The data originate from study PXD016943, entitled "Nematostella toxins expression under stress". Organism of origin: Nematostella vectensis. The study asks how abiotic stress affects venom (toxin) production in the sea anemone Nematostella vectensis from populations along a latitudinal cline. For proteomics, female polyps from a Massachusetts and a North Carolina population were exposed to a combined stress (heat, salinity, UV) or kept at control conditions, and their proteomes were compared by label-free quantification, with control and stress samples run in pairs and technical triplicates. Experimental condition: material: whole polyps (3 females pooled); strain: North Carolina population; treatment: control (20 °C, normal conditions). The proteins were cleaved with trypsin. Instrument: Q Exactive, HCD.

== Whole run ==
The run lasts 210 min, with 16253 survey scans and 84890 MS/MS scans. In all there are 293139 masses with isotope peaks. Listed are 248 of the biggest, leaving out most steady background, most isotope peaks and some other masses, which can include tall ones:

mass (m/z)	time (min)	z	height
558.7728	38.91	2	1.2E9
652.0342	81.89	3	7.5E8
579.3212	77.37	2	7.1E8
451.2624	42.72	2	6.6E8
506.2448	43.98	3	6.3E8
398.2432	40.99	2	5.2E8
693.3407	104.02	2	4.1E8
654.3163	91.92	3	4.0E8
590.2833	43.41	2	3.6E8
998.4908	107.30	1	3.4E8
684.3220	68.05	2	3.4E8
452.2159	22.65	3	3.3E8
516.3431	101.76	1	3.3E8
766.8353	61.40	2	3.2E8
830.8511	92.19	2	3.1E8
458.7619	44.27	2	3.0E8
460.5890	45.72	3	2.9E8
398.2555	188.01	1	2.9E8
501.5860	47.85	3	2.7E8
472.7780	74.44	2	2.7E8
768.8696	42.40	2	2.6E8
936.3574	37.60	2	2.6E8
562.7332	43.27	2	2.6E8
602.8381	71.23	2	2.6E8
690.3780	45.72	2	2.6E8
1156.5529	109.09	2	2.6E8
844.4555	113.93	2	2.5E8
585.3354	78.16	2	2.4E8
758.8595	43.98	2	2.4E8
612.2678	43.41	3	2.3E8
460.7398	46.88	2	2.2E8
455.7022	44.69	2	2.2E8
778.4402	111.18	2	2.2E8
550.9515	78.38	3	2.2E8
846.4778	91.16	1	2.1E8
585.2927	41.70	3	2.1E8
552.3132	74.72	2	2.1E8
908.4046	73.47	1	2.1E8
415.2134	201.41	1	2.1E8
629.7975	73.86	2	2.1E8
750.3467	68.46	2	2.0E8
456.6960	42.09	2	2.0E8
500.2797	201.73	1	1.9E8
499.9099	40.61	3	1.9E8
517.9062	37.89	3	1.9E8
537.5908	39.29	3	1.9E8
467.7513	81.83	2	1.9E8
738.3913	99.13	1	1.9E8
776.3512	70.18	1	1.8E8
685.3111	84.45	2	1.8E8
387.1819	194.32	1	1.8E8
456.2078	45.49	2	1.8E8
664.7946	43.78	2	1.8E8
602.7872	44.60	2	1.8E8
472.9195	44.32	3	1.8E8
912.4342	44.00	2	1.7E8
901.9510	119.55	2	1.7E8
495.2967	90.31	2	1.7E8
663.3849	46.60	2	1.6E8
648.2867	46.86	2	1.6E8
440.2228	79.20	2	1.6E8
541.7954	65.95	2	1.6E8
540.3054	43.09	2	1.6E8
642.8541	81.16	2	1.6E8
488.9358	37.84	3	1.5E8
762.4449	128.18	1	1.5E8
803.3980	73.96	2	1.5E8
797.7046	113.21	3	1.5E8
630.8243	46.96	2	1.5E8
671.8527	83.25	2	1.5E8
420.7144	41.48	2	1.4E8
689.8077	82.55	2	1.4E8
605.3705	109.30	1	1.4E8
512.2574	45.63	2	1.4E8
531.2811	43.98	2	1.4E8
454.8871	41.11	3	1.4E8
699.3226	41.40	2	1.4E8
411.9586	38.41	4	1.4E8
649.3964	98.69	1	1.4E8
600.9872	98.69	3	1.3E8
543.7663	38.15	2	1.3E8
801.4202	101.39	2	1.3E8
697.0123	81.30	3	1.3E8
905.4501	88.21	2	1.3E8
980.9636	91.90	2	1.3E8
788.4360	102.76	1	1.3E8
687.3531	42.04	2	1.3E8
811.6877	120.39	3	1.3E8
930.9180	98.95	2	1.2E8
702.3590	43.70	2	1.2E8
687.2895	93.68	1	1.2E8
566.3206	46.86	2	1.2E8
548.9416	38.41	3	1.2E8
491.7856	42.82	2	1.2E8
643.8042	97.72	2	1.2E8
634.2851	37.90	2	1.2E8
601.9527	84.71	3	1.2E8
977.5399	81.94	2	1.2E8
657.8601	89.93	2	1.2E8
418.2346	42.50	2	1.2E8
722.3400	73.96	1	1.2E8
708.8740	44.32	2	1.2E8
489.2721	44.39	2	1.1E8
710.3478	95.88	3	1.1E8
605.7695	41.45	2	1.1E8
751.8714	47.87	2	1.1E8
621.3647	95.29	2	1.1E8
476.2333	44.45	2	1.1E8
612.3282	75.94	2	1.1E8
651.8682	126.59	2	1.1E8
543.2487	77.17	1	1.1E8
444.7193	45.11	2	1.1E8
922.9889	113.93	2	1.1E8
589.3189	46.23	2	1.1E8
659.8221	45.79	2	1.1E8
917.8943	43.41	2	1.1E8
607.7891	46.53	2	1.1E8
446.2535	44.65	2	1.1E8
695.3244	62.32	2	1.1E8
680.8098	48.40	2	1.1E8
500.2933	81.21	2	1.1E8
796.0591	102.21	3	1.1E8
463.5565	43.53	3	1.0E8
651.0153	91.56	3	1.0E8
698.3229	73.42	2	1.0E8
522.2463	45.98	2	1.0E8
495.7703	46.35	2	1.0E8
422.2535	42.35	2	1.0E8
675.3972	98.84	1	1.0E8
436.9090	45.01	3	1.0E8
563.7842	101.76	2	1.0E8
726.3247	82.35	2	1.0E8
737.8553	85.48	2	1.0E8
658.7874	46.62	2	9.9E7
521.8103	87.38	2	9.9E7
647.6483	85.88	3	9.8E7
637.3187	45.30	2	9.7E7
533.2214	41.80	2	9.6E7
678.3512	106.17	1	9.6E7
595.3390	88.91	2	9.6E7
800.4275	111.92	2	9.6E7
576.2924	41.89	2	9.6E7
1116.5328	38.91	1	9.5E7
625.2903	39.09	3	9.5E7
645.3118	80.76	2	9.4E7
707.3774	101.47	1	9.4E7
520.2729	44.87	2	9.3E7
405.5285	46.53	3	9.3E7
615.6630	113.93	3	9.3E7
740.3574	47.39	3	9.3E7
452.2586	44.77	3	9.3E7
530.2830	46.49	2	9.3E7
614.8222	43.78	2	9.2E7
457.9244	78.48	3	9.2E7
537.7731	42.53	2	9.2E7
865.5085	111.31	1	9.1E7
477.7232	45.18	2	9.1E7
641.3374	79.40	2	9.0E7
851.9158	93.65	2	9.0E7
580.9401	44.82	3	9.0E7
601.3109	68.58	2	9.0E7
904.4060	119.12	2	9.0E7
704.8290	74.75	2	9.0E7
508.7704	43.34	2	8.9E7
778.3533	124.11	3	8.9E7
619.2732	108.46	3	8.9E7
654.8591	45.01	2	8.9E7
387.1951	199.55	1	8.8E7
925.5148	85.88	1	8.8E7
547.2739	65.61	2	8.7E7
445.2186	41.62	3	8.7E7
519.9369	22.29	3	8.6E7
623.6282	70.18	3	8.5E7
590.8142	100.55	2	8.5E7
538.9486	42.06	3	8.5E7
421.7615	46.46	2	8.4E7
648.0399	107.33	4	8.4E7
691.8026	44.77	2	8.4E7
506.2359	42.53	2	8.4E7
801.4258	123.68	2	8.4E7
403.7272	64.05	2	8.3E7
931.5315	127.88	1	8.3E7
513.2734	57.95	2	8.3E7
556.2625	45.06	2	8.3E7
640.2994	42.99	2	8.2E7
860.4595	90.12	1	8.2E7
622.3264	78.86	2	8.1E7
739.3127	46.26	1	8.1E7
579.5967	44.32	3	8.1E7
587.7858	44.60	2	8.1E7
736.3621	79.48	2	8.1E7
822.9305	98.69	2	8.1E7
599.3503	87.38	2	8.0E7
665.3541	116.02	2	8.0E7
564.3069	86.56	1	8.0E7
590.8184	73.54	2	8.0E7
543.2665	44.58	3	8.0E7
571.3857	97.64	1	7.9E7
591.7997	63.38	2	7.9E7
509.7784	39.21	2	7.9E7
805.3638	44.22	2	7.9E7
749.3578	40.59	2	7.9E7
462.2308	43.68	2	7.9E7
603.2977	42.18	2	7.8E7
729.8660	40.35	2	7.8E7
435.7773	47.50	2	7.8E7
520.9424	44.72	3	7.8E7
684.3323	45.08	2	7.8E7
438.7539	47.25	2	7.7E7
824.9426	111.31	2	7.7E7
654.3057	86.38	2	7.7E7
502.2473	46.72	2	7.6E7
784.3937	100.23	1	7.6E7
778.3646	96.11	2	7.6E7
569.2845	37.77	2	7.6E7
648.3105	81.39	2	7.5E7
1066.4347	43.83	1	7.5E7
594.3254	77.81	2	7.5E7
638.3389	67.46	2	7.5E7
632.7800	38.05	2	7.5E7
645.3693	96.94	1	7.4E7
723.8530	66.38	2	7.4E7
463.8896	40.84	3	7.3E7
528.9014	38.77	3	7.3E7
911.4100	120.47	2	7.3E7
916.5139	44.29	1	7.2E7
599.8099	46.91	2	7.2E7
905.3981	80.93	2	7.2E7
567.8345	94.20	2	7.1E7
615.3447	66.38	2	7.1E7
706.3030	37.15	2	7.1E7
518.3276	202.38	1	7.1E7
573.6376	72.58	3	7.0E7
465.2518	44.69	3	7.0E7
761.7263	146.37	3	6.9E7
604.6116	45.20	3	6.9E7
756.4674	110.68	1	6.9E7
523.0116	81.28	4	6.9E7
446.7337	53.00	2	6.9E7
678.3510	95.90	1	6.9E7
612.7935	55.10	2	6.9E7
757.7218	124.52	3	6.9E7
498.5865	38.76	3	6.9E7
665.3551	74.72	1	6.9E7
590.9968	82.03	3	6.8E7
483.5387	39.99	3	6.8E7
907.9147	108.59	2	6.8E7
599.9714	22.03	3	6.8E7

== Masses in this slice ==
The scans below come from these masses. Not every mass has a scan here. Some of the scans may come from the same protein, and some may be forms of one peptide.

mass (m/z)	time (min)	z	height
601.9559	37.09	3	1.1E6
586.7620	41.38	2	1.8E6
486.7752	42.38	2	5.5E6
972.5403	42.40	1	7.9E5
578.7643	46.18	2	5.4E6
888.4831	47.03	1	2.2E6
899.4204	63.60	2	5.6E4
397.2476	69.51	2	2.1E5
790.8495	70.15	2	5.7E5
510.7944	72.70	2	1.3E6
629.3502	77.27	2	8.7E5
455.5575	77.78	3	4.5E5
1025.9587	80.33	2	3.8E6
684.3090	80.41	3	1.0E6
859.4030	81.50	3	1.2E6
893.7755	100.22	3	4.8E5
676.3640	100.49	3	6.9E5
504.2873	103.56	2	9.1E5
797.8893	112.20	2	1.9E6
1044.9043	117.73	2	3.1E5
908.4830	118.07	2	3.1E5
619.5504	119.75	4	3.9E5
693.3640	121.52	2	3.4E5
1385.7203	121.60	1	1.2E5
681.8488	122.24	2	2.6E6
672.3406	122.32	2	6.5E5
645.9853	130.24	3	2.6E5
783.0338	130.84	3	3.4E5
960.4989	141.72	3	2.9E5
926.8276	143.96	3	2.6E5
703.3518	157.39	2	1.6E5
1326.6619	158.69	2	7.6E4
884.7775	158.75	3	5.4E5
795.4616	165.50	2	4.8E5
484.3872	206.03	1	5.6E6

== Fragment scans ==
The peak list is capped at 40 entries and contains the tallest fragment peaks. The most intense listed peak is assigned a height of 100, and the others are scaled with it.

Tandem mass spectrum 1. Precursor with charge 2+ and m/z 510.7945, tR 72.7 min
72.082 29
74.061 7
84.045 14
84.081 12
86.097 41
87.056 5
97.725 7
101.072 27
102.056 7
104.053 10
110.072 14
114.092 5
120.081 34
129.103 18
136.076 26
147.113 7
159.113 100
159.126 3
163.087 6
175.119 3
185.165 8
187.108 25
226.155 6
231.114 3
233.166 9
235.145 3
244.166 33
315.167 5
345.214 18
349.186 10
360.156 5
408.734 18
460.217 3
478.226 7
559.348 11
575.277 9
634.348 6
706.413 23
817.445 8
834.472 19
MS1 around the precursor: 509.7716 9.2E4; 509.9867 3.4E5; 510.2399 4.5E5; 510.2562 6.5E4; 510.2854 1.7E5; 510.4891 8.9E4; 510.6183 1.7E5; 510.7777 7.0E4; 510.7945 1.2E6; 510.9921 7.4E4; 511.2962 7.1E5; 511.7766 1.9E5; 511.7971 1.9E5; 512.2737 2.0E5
Putative IDs:
#1 SVQFTLTPK, firm
Fragment ions: 159.113 a2 | 86.097 immonium L/I | 120.081 immonium F | 244.166 y2 | 72.082 immonium V | 101.072 immonium Q | 187.108 b2 | 706.413 y6 | 834.472 y7 | 345.214 y3 | 129.103 y1-18 | 408.734 y7-18^2 | 84.045 immonium Q-17 | 84.081 immonium K-17 | 559.348 y5 | 817.445 y7-17 | 74.061 immonium T | 147.113 y1 | 226.155 y2-18 | 315.167 b3

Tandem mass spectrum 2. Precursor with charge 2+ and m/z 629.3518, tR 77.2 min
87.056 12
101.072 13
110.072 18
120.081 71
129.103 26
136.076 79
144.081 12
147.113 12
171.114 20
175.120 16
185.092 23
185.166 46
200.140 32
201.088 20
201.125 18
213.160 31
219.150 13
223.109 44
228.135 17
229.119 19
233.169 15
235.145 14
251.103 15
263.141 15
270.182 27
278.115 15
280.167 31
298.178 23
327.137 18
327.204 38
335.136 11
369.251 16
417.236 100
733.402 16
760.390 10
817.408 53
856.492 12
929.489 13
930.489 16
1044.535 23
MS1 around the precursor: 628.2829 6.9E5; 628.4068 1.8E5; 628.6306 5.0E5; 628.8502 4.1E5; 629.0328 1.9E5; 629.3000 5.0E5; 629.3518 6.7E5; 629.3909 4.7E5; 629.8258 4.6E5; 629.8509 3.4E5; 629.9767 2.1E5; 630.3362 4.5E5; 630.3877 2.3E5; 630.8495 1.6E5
Putative IDs: unassigned

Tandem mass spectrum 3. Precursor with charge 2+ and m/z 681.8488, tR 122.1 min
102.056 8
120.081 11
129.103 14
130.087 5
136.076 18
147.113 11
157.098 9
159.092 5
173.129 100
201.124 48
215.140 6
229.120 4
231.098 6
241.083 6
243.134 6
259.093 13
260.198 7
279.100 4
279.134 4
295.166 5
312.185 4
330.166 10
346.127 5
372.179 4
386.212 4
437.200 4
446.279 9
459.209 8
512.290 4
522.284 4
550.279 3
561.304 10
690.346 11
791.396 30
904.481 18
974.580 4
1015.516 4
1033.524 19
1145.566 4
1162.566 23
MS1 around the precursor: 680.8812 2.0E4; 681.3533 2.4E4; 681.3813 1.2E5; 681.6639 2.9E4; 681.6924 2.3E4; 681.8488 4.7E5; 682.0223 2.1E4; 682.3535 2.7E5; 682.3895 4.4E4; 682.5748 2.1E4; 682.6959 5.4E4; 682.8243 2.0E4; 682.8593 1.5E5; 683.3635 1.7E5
Putative IDs:
#1 SLEELTEDWLK, firm
Fragment ions: 173.129 a2 | 201.124 b2 | 791.396 y6 | 1162.566 y9 | 1033.524 y8 | 904.481 y7 | 129.103 y1-18 | 259.093 internal-EE | 147.113 y1 | 690.346 y5 | 561.304 y4 | 330.166 b3 | 446.279 y3 | 459.209 b4 | 102.056 immonium E | 260.198 y2 | 241.083 internal-EE-18 | 215.140 internal-LT | 243.134 internal-LE | 231.098 internal-TE | 159.092 immonium W | 130.087 y1-17 | 346.127 internal-TED | 1015.516 y8-18 | 372.179 internal-LEE

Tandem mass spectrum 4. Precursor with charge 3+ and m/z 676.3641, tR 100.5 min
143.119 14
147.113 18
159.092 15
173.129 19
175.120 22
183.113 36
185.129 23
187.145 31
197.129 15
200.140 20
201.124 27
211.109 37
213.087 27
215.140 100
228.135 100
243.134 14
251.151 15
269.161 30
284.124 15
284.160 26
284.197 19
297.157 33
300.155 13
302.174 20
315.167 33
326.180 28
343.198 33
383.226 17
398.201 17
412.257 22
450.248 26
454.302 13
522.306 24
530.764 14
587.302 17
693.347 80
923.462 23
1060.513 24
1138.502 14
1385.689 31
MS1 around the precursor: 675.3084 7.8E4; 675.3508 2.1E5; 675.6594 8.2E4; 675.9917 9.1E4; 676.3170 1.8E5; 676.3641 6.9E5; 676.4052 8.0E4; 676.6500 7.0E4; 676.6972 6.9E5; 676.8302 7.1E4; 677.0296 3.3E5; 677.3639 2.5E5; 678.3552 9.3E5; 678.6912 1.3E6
Putative IDs:
#1 LNSLTIPDIHGDAGTPVGHI, good
Fragment ions: 228.135 b2 | 215.140 internal-LT | 693.347 y14^2 | 211.109 b2-17 | 183.113 internal-SL-18 | 297.157 b3-18 | 315.167 b3 | 1385.689 y14 | 187.145 internal-LT-28 | 269.161 y2 | 326.180 y3 | 201.124 internal-SL | 213.087 internal-PD | 284.160 internal-SLT-18 | 1060.513 y11 | 522.306 y5 | 923.462 y10 | 302.174 internal-SLT | 200.140 a2 | 173.129 internal-SL-28 | 587.302 y12^2 | 197.129 internal-PV | 251.151 y2-18 | 530.764 y11^2

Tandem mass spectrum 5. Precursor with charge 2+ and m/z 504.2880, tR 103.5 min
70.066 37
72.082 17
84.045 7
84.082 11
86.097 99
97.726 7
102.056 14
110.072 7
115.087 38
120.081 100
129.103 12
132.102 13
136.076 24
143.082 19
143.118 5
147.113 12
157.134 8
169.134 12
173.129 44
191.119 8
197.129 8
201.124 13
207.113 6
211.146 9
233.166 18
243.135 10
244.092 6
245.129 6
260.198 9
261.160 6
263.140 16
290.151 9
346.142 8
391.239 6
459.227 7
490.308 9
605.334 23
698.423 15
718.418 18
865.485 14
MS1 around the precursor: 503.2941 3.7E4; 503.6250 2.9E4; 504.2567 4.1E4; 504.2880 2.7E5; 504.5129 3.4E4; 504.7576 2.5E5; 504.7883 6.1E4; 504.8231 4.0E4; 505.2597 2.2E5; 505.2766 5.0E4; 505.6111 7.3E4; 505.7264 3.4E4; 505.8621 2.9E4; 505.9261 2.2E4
Putative IDs:
#1 AAFLDVMIK, firm
Fragment ions: 120.081 immonium F | 86.097 immonium L/I | 115.087 a2 | 605.334 y5 | 143.082 b2 | 718.418 y6 | 233.166 internal-FL-28 | 72.082 immonium V | 865.485 y7 | 147.113 y1 | 129.103 y1-18 | 84.082 immonium K-17 | 260.198 y2 | 290.151 b3 | 490.308 y4 | 346.142 internal-DVM | 459.227 internal-LDVM | 391.239 y3 | 261.160 internal-FL

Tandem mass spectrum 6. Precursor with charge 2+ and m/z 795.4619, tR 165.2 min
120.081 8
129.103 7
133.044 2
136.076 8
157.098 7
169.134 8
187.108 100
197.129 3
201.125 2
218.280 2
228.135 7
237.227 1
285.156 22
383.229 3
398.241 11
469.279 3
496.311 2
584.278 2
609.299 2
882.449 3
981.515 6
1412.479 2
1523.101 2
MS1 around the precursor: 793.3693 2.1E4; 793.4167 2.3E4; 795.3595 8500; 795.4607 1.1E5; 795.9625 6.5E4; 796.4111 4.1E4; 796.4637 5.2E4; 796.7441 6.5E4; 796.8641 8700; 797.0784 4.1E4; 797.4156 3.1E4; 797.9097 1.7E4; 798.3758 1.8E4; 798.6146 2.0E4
Putative IDs: no peptide assigned

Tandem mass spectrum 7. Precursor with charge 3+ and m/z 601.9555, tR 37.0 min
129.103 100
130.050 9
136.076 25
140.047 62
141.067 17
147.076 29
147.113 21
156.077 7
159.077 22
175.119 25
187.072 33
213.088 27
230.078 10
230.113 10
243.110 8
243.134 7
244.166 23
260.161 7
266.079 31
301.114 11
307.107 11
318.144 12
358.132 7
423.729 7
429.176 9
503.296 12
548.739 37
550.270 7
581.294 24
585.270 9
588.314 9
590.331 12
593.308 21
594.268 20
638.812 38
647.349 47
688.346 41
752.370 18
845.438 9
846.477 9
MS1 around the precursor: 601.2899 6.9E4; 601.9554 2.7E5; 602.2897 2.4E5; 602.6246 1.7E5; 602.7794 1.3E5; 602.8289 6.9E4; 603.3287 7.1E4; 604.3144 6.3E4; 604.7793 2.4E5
Putative IDs:
#1 ADNQVDRC[Carbamidomethyl]PTGSGVTAR, firm
Fragment ions: 647.349 y7 | 688.346 y13^2 | 638.812 y12^2 | 187.072 b2 | 175.119 y1 | 581.294 y11^2 | 159.077 a2 | 752.370 y14^2 | 503.296 y5 | 590.331 y6 | 301.114 b3 | 845.438 y9 | 429.176 b4

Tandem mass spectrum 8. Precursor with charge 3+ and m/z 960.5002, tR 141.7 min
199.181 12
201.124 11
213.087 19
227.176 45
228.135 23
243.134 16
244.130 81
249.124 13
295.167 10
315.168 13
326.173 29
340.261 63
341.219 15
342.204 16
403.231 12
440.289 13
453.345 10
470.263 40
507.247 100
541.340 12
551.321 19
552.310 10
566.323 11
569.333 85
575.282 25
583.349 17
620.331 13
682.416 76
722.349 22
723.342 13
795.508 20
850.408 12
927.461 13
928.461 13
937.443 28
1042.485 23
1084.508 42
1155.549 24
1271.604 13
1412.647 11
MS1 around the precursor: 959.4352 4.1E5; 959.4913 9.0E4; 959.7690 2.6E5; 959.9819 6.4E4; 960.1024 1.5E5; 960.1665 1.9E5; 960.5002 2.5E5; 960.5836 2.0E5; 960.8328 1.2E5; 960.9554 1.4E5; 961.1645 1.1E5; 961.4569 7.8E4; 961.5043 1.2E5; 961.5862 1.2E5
Putative IDs:
#1 VKNLDNLVTNELLEQAFSQFGDVER isolated at M+1, good
Fragment ions: 1084.508 y9 | 937.443 y8 | 575.282 y5 | 1155.549 y10 | 722.349 y6 | 850.408 y7 | 403.231 y3 | 1412.647 y12 | 552.310 b5-18

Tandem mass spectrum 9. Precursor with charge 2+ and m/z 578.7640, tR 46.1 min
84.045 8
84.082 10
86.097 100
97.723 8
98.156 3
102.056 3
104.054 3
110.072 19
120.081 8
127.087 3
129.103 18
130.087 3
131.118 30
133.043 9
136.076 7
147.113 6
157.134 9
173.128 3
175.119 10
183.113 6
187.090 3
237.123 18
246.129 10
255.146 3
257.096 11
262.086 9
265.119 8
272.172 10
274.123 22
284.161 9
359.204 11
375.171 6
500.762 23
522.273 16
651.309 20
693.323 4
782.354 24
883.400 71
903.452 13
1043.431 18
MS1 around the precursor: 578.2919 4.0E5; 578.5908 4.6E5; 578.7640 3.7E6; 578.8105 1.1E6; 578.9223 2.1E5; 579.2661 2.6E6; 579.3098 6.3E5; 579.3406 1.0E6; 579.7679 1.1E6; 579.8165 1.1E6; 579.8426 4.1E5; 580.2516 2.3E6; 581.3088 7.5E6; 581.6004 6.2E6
Putative IDs:
#1 IC[Carbamidomethyl]TMEYSPR, firm
Fragment ions: 86.097 immonium L/I | 883.400 y7 | 782.354 y6 | 274.123 b2 | 651.309 y5 | 1043.431 y8 | 522.273 y4 | 359.204 y3 | 246.129 a2 | 175.119 y1 | 272.172 y2 | 133.043 immonium C(cam) | 262.086 internal-C[Carbamidomethyl]T | 84.045 immonium E-18 | 136.076 immonium Y | 375.171 b3 | 102.056 immonium E | 104.054 immonium M | 255.146 y2-17

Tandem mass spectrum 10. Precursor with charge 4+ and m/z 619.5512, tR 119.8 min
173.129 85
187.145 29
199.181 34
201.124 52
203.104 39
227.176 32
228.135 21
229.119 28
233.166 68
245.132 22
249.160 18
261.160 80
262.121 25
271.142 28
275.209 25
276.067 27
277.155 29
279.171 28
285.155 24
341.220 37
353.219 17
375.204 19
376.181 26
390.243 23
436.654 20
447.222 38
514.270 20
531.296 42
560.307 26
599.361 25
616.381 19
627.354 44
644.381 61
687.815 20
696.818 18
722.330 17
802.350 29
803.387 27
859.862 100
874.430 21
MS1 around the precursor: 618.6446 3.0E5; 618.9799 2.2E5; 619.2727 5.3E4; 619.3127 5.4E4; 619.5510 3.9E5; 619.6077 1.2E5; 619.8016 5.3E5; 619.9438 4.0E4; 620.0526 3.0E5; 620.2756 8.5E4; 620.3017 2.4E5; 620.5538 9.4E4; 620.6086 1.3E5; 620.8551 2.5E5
Putative IDs:
#1 LFVGNLIDC[Carbamidomethyl]DEEEMKEMFKK, good
Fragment ions: 859.862 y13^2 | 261.160 b2 | 233.166 a2 | 644.381 b6 | 627.354 b6-17 | 531.296 b5 | 341.220 internal-NLI | 802.350 y12^2 | 271.142 internal-VGN | 275.209 y2 | 285.155 internal-GNL | 514.270 b5-17 | 616.381 a6 | 722.330 y11^2

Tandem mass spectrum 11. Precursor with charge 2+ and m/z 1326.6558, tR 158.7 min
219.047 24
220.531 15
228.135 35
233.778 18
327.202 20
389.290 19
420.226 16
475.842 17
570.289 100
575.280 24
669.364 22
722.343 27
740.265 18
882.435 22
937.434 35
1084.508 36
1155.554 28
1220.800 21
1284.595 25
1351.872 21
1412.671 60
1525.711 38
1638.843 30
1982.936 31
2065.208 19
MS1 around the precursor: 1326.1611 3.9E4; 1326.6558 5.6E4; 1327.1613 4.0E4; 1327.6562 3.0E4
Putative IDs:
#1 NLDNLVTNELLEQAFSQFGDVER isolated at M+1, fair
#2 NLDNLVTN[Deamidated]ELLEQAFSQFGDVER, speculative
Deamidation and a 13C precursor both add about 1 Da.
Fragment ions for the first candidate: 570.289 b5 | 1412.671 y12 | 1525.711 y13 | 1084.508 y9 | 937.434 y8 | 228.135 b2 | 1982.936 y17 | 1638.843 y14 | 1155.554 y10 | 722.343 y6 | 575.280 y5 | 669.364 b6 | 327.202 internal-NLV

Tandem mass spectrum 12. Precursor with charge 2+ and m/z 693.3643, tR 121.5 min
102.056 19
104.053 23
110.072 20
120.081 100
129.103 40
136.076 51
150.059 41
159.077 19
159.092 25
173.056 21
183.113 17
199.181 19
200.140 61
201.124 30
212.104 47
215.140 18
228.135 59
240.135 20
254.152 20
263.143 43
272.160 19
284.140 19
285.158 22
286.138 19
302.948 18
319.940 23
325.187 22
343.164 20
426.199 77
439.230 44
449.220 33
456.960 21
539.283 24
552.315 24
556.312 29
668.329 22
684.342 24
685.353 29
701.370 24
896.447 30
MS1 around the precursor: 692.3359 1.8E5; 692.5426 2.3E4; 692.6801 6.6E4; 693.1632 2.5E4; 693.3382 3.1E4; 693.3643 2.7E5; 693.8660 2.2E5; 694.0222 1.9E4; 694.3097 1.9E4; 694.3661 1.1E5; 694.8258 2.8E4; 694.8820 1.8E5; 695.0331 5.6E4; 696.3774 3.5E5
Putative IDs:
#1 SAIGNIEPNINLM, firm
Fragment ions: 426.199 b5-17 | 439.230 internal-PNIN | 263.143 y2 | 150.059 y1 | 896.447 b9 | 685.353 b7 | 556.312 b6 | 539.283 b6-17 | 552.315 internal-PNINL | 701.370 y6 | 104.053 immonium M | 325.187 internal-PNI | 668.329 b7-17 | 285.158 internal-IGN | 254.152 b3-18 | 159.077 b2 | 272.160 b3 | 102.056 immonium E

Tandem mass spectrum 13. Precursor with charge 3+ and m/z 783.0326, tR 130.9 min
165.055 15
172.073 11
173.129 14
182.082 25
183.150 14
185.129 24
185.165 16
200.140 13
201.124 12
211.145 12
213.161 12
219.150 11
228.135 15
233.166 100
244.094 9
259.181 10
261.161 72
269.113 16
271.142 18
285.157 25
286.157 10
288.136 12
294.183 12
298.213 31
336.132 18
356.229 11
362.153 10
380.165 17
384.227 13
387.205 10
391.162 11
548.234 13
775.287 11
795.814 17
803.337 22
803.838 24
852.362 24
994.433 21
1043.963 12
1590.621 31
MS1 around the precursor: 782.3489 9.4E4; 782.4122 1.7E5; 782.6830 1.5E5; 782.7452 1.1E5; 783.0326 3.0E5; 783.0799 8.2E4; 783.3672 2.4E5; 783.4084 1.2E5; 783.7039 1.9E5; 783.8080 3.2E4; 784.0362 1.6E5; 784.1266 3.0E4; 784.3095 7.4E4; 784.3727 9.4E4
Putative IDs:
#1 LFVGNLIDC[Carbamidomethyl]DEEEMKEMFK, good
Fragment ions: 233.166 a2 | 261.161 b2 | 1590.621 y12 | 285.157 internal-GNL | 852.362 y13^2 | 994.433 y16^2 | 271.142 internal-VGN | 795.814 y12^2 | 384.227 internal-VGNL | 1043.963 y17^2 | 294.183 y2

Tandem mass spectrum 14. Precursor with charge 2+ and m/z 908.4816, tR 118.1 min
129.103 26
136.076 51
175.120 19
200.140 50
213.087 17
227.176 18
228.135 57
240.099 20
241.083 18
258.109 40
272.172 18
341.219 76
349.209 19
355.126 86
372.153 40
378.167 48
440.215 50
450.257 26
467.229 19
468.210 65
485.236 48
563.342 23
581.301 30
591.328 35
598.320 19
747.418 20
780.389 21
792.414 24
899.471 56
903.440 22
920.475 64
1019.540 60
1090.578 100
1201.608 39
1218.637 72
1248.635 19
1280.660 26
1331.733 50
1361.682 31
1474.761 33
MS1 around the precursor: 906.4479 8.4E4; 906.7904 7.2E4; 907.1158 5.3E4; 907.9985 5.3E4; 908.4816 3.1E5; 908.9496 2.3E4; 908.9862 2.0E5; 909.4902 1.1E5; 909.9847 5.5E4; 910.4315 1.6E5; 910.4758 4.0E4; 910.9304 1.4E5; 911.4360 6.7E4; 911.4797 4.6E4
Putative IDs:
#1 QENLLQAVQNDLTTTK, firm
Fragment ions: 1090.578 y10 | 355.126 b3-17 | 341.219 internal-NLL | 1218.637 y11 | 468.210 b4-17 | 920.475 y8 | 1019.540 y9 | 228.135 internal-NL | 899.471 precursor-18^2 | 200.140 internal-NL-28 | 1331.733 y12 | 485.236 b4 | 258.109 b2 | 372.153 b3 | 1201.608 y11-17 | 581.301 b5-17 | 129.103 y1-18 | 450.257 y4 | 792.414 y7 | 563.342 y5 | 903.440 y8-17 | 780.389 b7-17 | 240.099 b2-18 | 467.229 b4-18 | 349.209 y3 | 598.320 b5 | 227.176 internal-LL | 241.083 b2-17

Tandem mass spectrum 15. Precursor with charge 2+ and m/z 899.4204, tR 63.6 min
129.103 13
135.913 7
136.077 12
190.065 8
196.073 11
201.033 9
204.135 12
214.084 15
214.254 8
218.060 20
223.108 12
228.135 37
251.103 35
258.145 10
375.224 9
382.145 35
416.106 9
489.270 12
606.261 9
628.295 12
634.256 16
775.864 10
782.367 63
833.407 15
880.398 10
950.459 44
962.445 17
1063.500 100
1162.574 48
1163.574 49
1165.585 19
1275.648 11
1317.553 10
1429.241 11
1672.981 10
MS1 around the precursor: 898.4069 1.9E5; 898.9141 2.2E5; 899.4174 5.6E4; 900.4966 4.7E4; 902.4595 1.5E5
Putative IDs:
#1 GC[Carbamidomethyl]STDLVTETDQNVEK isolated at M+2, good
Fragment ions: 1063.500 y9 | 1163.574 y10+i | 1162.574 y10 | 218.060 b2 | 962.445 y8 | 634.256 b6 | 833.407 y7 | 129.103 y1-18 | 489.270 y4 | 1275.648 y11 | 258.145 y2-18 | 375.224 y3 | 606.261 a6 | 190.065 a2

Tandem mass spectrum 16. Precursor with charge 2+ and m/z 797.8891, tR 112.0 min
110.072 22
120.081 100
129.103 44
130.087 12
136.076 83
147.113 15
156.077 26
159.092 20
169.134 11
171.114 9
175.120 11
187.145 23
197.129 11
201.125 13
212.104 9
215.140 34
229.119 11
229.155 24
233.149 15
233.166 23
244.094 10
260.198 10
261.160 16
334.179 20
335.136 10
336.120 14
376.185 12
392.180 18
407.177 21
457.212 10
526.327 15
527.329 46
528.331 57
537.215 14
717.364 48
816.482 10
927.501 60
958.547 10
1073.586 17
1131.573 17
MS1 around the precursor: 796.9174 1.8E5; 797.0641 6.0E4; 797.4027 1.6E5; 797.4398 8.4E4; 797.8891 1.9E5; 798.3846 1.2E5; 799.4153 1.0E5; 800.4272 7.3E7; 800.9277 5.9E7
Putative IDs:
#1 YGDQGFPLPMIDGGK, firm
Fragment ions: 120.081 immonium F | 136.076 immonium Y | 927.501 y9 | 717.364 y7 | 129.103 y1-18 | 261.160 y3 | 147.113 y1 | 336.120 b3 | 376.185 y4 | 130.087 y1-17 | 457.212 internal-PMID

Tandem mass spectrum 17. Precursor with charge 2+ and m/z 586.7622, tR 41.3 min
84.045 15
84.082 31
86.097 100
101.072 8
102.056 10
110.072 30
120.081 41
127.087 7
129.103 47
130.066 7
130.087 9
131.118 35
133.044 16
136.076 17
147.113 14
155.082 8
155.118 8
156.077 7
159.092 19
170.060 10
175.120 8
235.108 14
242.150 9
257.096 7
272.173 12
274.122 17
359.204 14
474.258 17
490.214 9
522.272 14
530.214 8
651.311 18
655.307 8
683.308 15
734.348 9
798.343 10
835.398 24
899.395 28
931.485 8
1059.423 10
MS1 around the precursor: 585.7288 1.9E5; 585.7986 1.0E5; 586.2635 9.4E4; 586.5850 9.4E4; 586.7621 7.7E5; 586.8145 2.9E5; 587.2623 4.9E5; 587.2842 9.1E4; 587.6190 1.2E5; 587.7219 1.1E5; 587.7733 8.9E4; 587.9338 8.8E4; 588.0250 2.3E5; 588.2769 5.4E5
Against scan 9, this peptide measures about 16.00 Da heavier. Shared peaks include that scan's b2, y1, y2, y3, y4 and y5. Moved by the same mass: that scan's y6 to 798.343, y7 to 899.395, y8 to 1059.423.
Putative IDs:
#1 IC[Carbamidomethyl]TM[Oxidation]EYSPR, firm
Fragment ions: 86.097 immonium L/I | 899.395 y7 | 835.398 y7-64 | 651.311 y5 | 136.076 immonium Y | 274.122 b2 | 133.044 immonium C(cam) | 84.045 immonium E-18 | 522.272 y4 | 359.204 y3 | 272.173 y2 | 102.056 immonium E | 798.343 y6 | 1059.423 y8 | 734.348 y6-64 | 530.214 y8^2 | 175.120 y1

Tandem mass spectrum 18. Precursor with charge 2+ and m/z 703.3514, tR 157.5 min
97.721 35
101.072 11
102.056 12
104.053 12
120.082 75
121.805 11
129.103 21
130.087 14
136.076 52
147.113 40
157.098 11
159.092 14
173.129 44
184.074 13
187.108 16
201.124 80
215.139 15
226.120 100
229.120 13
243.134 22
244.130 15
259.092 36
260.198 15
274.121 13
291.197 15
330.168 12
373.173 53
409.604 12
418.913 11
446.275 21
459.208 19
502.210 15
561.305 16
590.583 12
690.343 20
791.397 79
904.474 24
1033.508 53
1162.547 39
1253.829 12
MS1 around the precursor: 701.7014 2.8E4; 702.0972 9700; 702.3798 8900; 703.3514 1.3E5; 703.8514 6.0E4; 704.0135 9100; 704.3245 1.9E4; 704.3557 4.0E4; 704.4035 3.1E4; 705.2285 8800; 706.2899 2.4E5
Against scan 3, the neutral mass is about 43.01 Da heavier. The peaks in common include scan 3's y2, y3, y4, y5, y6, y7, y8 and y9. Shifted by that mass: that scan's b2 to 244.130, b3 to 373.173, b4 to 502.210.
Putative IDs:
#1 [Carbamyl]-SLEELTEDWLK, good
Fragment ions: 226.120 b2-18 | 791.397 y6 | 373.173 b3 | 1033.508 y8 | 147.113 y1 | 1162.547 y9 | 259.092 internal-EE | 904.474 y7 | 243.134 internal-LE | 129.103 y1-18 | 446.275 y3 | 690.343 y5 | 459.208 internal-LTED | 561.305 y4 | 260.198 y2 | 502.210 b4 | 215.139 internal-LT | 244.130 b2 | 130.087 y1-17 | 159.092 immonium W | 102.056 immonium E

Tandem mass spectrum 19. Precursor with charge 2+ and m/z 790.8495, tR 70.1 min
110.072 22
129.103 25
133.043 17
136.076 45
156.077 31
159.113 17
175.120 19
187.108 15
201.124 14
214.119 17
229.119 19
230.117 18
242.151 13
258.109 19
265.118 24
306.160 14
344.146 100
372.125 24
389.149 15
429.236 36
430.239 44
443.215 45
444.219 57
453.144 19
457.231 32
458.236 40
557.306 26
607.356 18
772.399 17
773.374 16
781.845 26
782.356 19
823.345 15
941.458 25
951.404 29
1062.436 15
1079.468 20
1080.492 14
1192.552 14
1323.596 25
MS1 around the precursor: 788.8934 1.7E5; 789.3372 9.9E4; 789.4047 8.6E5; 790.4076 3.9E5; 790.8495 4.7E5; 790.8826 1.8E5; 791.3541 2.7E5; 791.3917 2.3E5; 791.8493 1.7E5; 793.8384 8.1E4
Putative IDs:
#1 QEMLQQQEMEMR, firm
Fragment ions: 951.404 y7 | 781.845 precursor-18^2 | 1323.596 y10 | 372.125 b3-17 | 1079.468 y8 | 175.120 y1 | 258.109 b2 | 230.117 a2 | 1062.436 y8-17 | 823.345 y6 | 389.149 b3 | 306.160 y2 | 1192.552 y9

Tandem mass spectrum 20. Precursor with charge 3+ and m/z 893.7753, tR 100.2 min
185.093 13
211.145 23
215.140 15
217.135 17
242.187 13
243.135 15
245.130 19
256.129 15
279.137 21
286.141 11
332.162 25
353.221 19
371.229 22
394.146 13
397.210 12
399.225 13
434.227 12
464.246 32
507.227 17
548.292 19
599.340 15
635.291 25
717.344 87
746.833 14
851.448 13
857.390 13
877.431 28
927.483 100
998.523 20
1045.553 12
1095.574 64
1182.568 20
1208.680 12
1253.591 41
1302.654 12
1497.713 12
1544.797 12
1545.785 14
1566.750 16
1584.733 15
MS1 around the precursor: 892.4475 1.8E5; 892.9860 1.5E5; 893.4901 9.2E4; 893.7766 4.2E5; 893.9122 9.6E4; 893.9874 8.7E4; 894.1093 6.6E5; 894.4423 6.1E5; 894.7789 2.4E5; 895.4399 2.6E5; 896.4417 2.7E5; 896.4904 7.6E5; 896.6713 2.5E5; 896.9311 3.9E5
Putative IDs:
#1 GEFESAVHPVEAPFSPAPLPADTADK, good
Fragment ions: 927.483 y9 | 717.344 y7 | 1095.574 y11 | 1253.591 b12 | 464.246 y9^2 | 332.162 internal-PFS | 211.145 internal-PL | 998.523 y10 | 548.292 y11^2 | 245.130 internal-PF | 217.135 internal-PF-28 | 1566.750 b15-18 | 1584.733 b15 | 256.129 internal-SPA | 857.390 b8 | 185.093 internal-SP | 397.210 internal-PVEA | 434.227 y4 | 1497.713 b14 | 1302.654 y25-18^2

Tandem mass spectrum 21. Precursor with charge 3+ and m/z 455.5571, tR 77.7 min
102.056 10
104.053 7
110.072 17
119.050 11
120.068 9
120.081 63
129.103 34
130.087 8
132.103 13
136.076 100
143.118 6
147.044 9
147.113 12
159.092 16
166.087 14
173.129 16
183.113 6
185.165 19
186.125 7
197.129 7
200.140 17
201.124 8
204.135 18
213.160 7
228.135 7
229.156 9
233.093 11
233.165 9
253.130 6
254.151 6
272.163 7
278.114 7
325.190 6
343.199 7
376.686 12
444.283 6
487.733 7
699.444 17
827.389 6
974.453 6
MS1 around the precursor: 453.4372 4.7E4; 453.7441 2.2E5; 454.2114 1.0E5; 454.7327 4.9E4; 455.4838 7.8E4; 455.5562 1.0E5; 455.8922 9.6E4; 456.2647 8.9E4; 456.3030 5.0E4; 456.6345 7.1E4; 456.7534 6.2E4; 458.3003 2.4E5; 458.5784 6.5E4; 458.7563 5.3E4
Putative IDs:
#1 YNLFDHEIEGK, good
Fragment ions: 136.076 immonium Y | 120.081 immonium F | 129.103 y1-18 | 204.135 y2 | 110.072 immonium H | 200.140 internal-NL-28 | 147.113 y1 | 102.056 immonium E | 130.087 y1-17 | 278.114 b2 | 186.125 y2-18 | 487.733 y8^2 | 228.135 internal-NL | 974.453 y8 | 827.389 y7

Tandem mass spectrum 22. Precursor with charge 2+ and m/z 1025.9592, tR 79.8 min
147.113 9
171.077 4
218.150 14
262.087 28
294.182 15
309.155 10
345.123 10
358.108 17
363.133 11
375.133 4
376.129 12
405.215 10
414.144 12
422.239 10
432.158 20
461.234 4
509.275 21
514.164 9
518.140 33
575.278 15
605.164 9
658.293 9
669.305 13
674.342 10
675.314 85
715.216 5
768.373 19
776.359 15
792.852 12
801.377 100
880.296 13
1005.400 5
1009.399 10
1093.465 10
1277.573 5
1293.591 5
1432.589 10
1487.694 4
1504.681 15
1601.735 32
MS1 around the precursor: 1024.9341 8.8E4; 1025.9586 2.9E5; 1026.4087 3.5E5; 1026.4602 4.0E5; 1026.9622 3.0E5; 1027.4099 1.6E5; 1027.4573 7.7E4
Putative IDs:
#1 TC[Carbamidomethyl]TSPPNSIC[Carbamidomethyl]QMVNNEAK, firm
Fragment ions: 801.377 y14^2 | 1601.735 y14 | 262.087 b2 | 509.275 internal-PPNSI | 432.158 b4-18 | 575.278 y5 | 1504.681 y13 | 218.150 y2 | 669.305 internal-PPNSIC[Carbamidomethyl] | 792.852 y14-17^2 | 363.133 b3 | 309.155 internal-PPN | 345.123 b3-18 | 1093.465 y9 | 674.342 y6 | 147.113 y1 | 1293.591 y11 | 461.234 y4

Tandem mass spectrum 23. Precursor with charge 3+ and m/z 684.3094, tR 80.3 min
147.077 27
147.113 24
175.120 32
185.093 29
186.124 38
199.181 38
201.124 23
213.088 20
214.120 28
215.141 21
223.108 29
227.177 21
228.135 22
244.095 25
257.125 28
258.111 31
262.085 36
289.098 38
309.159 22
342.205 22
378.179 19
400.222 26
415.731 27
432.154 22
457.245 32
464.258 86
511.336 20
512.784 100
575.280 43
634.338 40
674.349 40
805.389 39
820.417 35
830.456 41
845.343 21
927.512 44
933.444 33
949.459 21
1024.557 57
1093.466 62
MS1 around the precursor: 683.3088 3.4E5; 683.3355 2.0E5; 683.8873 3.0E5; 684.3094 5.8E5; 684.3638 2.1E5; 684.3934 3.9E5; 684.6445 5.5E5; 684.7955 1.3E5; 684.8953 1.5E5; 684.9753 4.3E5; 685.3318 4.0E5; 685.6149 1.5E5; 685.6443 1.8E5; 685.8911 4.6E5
Same neutral mass as scan 22, at another charge and at about the same time. The peaks in common include scan 22's b2, y1, y5, y6 and y9.
Putative IDs:
#1 TC[Carbamidomethyl]TSPPNSIC[Carbamidomethyl]QMVNNEAK, good
Fragment ions: 1093.466 y9 | 575.280 y5 | 674.349 y6 | 805.389 y7 | 262.085 b2 | 933.444 y8 | 147.113 y1 | 201.124 y2-17 | 432.154 b4-18 | 845.343 b8

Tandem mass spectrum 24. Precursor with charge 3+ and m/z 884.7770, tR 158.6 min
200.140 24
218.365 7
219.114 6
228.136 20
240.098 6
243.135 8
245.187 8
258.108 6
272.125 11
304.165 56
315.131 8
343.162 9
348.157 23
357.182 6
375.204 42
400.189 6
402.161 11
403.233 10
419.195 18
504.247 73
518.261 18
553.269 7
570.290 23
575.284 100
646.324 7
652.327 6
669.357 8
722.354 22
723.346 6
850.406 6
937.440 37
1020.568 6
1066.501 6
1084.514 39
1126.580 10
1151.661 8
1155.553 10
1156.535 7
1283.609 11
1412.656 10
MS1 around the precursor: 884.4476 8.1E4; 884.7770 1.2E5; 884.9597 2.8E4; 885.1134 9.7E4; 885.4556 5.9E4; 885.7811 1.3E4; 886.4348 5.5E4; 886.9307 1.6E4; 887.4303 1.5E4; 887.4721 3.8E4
Putative IDs:
#1 NLDNLVTNELLEQAFSQFGDVER isolated at M+1, firm
Fragment ions: 575.284 y5 | 304.165 y2 | 1084.514 y9 | 937.440 y8 | 200.140 a2 | 570.290 b5 | 722.354 y6 | 228.136 b2 | 518.261 y4 | 419.195 internal-FGDV | 1283.609 y11 | 272.125 internal-GDV | 1155.553 y10 | 1412.656 y12 | 403.233 y3 | 1126.580 b10 | 343.162 b3 | 669.357 b6 | 243.135 internal-EL | 553.269 b5-17 | 258.108 internal-EQ | 357.182 internal-NEL | 652.327 b6-17 | 850.406 y7 | 240.098 internal-EQ-18 | 1066.501 y9-18 | 219.114 internal-AF

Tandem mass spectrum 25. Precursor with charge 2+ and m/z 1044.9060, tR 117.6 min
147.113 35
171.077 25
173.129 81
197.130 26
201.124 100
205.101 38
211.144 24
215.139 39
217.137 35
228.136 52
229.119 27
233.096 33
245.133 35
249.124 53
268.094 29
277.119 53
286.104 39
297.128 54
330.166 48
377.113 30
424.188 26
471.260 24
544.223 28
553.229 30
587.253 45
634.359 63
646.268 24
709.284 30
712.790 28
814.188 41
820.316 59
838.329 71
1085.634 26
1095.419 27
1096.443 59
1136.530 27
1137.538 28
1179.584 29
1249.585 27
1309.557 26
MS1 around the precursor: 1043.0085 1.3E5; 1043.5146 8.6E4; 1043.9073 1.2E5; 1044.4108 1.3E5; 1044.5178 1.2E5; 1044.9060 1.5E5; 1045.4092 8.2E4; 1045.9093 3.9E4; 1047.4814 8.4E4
Putative IDs: no confident match

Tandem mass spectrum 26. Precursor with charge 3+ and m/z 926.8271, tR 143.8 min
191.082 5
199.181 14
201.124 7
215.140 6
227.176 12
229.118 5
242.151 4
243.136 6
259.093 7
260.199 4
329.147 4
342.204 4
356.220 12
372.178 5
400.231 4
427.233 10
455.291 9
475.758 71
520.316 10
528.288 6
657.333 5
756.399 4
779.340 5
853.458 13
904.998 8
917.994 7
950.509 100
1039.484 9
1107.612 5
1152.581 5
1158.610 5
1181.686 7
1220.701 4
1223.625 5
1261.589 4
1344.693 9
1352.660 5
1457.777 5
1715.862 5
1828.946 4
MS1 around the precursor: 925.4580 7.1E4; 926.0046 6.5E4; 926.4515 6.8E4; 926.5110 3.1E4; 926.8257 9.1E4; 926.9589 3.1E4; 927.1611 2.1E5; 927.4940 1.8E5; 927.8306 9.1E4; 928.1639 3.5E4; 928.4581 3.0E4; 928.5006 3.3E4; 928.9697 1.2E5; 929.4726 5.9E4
Putative IDs:
#1 LIEVLDTMDKWIEEIPPVEQPQR, firm
Fragment ions: 950.509 y8 | 475.758 y8^2 | 199.181 a2 | 853.458 y7 | 227.176 b2 | 356.220 b3 | 427.233 y7^2 | 455.291 b4 | 1344.693 b11 | 201.124 internal-EV-28 | 259.093 internal-EE | 528.288 y4 | 243.136 internal-IE | 215.140 internal-IE-28 | 1158.610 b10 | 1457.777 b12 | 229.118 internal-EV | 372.178 internal-IEE | 1715.862 b14 | 657.333 y5 | 400.231 y3 | 1828.946 b15 | 756.399 y6 | 342.204 internal-IEV

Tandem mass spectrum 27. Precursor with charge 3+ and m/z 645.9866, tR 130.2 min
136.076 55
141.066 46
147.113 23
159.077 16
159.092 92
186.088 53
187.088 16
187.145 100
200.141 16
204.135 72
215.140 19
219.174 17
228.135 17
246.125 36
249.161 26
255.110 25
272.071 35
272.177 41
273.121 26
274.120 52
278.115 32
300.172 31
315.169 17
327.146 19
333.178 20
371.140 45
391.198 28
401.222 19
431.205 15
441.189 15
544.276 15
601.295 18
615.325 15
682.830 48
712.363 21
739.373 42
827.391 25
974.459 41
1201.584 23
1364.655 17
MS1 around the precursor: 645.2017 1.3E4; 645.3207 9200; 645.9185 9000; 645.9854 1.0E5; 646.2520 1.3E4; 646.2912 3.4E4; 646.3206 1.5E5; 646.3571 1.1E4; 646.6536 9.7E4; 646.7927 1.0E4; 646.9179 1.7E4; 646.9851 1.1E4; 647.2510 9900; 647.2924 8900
Relative to scan 21, the neutral mass is about 571.29 Da heavier. Shared peaks include scan 21's y1, y2, y7 and y8.
Putative IDs:
#1 GGASWLYNLFDHEIEGK, firm
Fragment ions: 159.092 immonium W | 204.135 y2 | 136.076 immonium Y | 186.088 b3 | 274.120 internal-SW | 682.830 y11^2 | 141.066 internal-AS-18 | 739.373 y12^2 | 272.177 internal-WL-28 | 974.459 y8 | 246.125 internal-SW-28 | 278.115 internal-YN | 300.172 internal-WL | 391.198 internal-LYN | 273.121 b4 | 255.110 b4-18 | 827.391 y7 | 147.113 y1 | 1201.584 y10 | 712.363 y6 | 333.178 y3 | 601.295 y10^2 | 315.169 y3-18 | 1364.655 y11 | 228.135 internal-NL | 200.141 internal-NL-28 | 159.077 internal-AS | 441.189 b5-18 | 544.276 y9^2

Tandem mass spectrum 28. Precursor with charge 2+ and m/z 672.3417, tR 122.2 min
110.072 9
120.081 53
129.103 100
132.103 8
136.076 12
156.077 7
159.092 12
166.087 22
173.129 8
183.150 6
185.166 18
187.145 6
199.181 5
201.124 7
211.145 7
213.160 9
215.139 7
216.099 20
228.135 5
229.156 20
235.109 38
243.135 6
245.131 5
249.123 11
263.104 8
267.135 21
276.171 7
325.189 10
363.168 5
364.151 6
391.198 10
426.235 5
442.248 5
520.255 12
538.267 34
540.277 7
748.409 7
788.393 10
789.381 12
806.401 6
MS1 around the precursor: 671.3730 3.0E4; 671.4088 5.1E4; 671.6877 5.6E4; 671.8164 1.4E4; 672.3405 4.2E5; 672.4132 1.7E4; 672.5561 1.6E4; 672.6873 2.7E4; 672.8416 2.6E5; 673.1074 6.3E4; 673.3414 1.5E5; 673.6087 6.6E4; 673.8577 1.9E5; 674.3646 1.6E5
Putative IDs:
#1 DFKFPLNTNTF, firm
Fragment ions: 120.081 immonium F | 235.109 a2 | 538.267 b4 | 166.087 y1 | 267.135 y2 | 216.099 internal-NT | 520.255 b4-18 | 789.381 y7-17 | 249.123 y2-18 | 391.198 b3 | 788.393 y7-18 | 325.189 internal-PLN | 263.104 b2 | 748.409 b6 | 540.277 internal-PLNTN | 211.145 internal-PL | 276.171 internal-FK | 806.401 y7 | 183.150 internal-PL-28 | 364.151 y3-17 | 228.135 internal-LN | 363.168 y3-18 | 426.235 internal-PLNT | 245.131 internal-FP

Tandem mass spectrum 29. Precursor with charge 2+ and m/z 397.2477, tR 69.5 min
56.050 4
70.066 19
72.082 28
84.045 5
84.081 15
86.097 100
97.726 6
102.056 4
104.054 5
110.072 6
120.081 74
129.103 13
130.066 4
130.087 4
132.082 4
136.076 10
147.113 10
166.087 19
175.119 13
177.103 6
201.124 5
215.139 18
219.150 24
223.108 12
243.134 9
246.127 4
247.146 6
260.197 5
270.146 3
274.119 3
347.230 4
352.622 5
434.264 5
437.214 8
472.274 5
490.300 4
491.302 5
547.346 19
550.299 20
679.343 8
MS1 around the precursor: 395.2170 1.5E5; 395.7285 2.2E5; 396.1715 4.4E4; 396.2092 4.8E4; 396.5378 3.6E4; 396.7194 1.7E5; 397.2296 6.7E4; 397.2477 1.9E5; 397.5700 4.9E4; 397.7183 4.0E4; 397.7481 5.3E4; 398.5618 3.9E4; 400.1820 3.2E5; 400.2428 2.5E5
Putative IDs:
#1 FVISSLK, firm
Fragment ions: 86.097 immonium L/I | 120.081 immonium F | 72.082 immonium V | 219.150 a2 | 547.346 y5 | 84.081 immonium K-17 | 129.103 y1-18 | 147.113 y1 | 247.146 b2 | 434.264 y4 | 201.124 internal-IS | 260.197 y2 | 130.087 y1-17 | 347.230 y3

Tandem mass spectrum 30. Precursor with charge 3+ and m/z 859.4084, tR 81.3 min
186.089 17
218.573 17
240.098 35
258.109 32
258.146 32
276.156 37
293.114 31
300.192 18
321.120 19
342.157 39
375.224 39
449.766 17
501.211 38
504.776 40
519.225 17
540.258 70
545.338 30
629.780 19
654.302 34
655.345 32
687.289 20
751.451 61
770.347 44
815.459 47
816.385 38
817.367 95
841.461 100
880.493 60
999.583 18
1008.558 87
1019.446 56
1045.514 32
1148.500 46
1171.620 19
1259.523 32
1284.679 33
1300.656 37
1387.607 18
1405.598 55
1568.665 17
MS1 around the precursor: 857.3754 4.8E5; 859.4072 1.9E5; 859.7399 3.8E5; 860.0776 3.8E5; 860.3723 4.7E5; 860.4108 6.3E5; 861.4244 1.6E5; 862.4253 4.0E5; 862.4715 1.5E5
Putative IDs:
#1 TPRPISVEQYEQEDDEDGLVEK, good
Fragment ions: 1008.558 b9 | 751.451 b7 | 880.493 b8 | 1019.446 y9 | 1405.598 y12 | 1148.500 y10 | 504.776 b9^2 | 375.224 y3 | 1300.656 b11 | 276.156 y2 | 240.098 internal-EQ-18 | 258.109 internal-EQ | 258.146 y2-18 | 1259.523 y11-17 | 293.114 internal-YE | 545.338 y5 | 1171.620 b10 | 629.780 y11-18^2 | 300.192 internal-ISV | 1387.607 y12-18 | 1568.665 y13

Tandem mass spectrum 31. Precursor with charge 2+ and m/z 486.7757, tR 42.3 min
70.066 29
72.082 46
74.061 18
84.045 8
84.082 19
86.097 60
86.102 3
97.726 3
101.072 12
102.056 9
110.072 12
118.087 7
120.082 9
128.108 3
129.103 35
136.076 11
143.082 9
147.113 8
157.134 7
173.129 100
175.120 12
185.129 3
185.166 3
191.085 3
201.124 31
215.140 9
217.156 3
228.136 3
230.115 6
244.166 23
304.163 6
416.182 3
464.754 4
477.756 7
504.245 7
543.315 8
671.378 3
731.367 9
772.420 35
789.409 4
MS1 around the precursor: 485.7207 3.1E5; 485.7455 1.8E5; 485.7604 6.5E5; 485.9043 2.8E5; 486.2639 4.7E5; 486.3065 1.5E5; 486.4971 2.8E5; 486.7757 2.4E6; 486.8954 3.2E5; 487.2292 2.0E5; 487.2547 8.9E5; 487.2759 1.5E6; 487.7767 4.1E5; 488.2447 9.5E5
Putative IDs:
#1 TVTQADLPK, firm
Fragment ions: 173.129 a2 | 86.097 immonium L/I | 72.082 immonium V | 129.103 y1-18 | 772.420 y7 | 201.124 b2 | 70.066 immonium P | 244.166 y2 | 84.082 immonium K-17 | 74.061 a1 | 101.072 immonium Q | 147.113 y1 | 543.315 y5 | 84.045 immonium Q-17 | 230.115 internal-TQ | 671.378 y6

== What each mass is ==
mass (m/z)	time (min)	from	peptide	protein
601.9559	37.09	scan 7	ADNQVDRC[Carbamidomethyl]PTGSGVTAR	trans-L-3-hydroxyproline dehydratase (A7SKB9)
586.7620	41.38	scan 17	IC[Carbamidomethyl]TM[Oxidation]EYSPR	Kazal-like domain-containing protein (A7S1Y9)
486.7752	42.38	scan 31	TVTQADLPK	Bactericidal permeability-increasing protein (A7SGM5)
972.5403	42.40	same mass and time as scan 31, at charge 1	TVTQADLPK	Bactericidal permeability-increasing protein (A7SGM5)
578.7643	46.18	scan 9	IC[Carbamidomethyl]TMEYSPR	Kazal-like domain-containing protein (A7S1Y9)
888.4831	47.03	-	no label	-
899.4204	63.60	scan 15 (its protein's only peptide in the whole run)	GC[Carbamidomethyl]STDLVTETDQNVEK isolated at M+2	Inositol-1-monophosphatase (A7S400) (rests on one peptide)
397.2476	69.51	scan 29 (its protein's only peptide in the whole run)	FVISSLK	Inositol-1-monophosphatase (A7S400) (rests on one peptide)
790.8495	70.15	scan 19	QEMLQQQEMEMR	RRM domain-containing protein (A7SBS2)
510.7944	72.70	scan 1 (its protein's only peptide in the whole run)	SVQFTLTPK	Alpha-2-macroglobulin domain-containing protein (A7SSC0) (rests on one peptide)
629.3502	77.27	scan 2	no label	-
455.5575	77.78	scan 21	YNLFDHEIEGK	Bactericidal permeability-increasing protein (A7SGM5)
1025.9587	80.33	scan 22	TC[Carbamidomethyl]TSPPNSIC[Carbamidomethyl]QMVNNEAK	Kazal-like domain-containing protein (A7S1Y9)
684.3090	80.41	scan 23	TC[Carbamidomethyl]TSPPNSIC[Carbamidomethyl]QMVNNEAK	Kazal-like domain-containing protein (A7S1Y9)
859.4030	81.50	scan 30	TPRPISVEQYEQEDDEDGLVEK	RRM domain-containing protein (A7SBS2)
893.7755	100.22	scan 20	GEFESAVHPVEAPFSPAPLPADTADK	Bactericidal permeability-increasing protein (A7SGM5)
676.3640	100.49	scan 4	LNSLTIPDIHGDAGTPVGHI	Bactericidal permeability-increasing protein (A7SGM5)
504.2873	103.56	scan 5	AAFLDVMIK	Bactericidal permeability-increasing protein (A7SGM5)
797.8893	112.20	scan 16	YGDQGFPLPMIDGGK	Bactericidal permeability-increasing protein (A7SGM5)
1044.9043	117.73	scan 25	no label	-
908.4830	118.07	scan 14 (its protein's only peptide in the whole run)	QENLLQAVQNDLTTTK	Uncharacterized protein (A7S6D7) (rests on one peptide)
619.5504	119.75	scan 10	LFVGNLIDC[Carbamidomethyl]DEEEMKEMFKK	RRM domain-containing protein (A7SBS2)
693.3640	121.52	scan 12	SAIGNIEPNINLM	Bactericidal permeability-increasing protein (A7SGM5)
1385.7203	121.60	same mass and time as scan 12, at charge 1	SAIGNIEPNINLM	Bactericidal permeability-increasing protein (A7SGM5)
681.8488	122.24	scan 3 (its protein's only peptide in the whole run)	SLEELTEDWLK	ADF-H domain-containing protein (A7STG9) (rests on one peptide)
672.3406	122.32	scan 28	DFKFPLNTNTF	Bactericidal permeability-increasing protein (A7SGM5)
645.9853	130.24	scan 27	GGASWLYNLFDHEIEGK	Bactericidal permeability-increasing protein (A7SGM5)
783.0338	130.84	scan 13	LFVGNLIDC[Carbamidomethyl]DEEEMKEMFK	RRM domain-containing protein (A7SBS2)
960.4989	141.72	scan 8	VKNLDNLVTNELLEQAFSQFGDVER isolated at M+1	RRM domain-containing protein (A7SBS2)
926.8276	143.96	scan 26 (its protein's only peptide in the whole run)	LIEVLDTMDKWIEEIPPVEQPQR	Serine/threonine-protein phosphatase 2A activator (A7SZJ1) (rests on one peptide)
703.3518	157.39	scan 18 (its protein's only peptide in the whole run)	[Carbamyl]-SLEELTEDWLK	ADF-H domain-containing protein (A7STG9) (rests on one peptide)
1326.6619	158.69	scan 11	NLDNLVTNELLEQAFSQFGDVER isolated at M+1 (uncertain)	RRM domain-containing protein (A7SBS2)
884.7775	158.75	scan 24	NLDNLVTNELLEQAFSQFGDVER isolated at M+1	RRM domain-containing protein (A7SBS2)
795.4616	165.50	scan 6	no label	-
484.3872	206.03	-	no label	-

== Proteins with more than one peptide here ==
- Scans 4, 5, 12, 16, 20, 21, 27, 28 and 31: 9 peptides of Bactericidal permeability-increasing protein (NEMVEDRAFT_v1g170435, A7SGM5). These scans cover residues 48-67, 168-184, 236-270, 298-317, 410-422 and 441-455 of its 500 residues.
- Scans 8, 10, 11, 13, 19, 24 and 30: 6 peptides of RRM domain-containing protein (NEMVEDRAFT_v1g112507, A7SBS2). These scans cover residues 12-31, 87-111, 153-174 and 273-284 of its 378 residues.
- Scans 9, 17, 22 and 23: 2 peptides of Kazal-like domain-containing protein (NEMVEDRAFT_v1g39845, A7S1Y9). These scans cover residues 6-23 and 29-37 of its 70 residues.
- Scans 15 and 29: 2 peptides of Inositol-1-monophosphatase (NEMVEDRAFT_v1g166138, A7S400). These scans cover residues 42-64 of its 281 residues.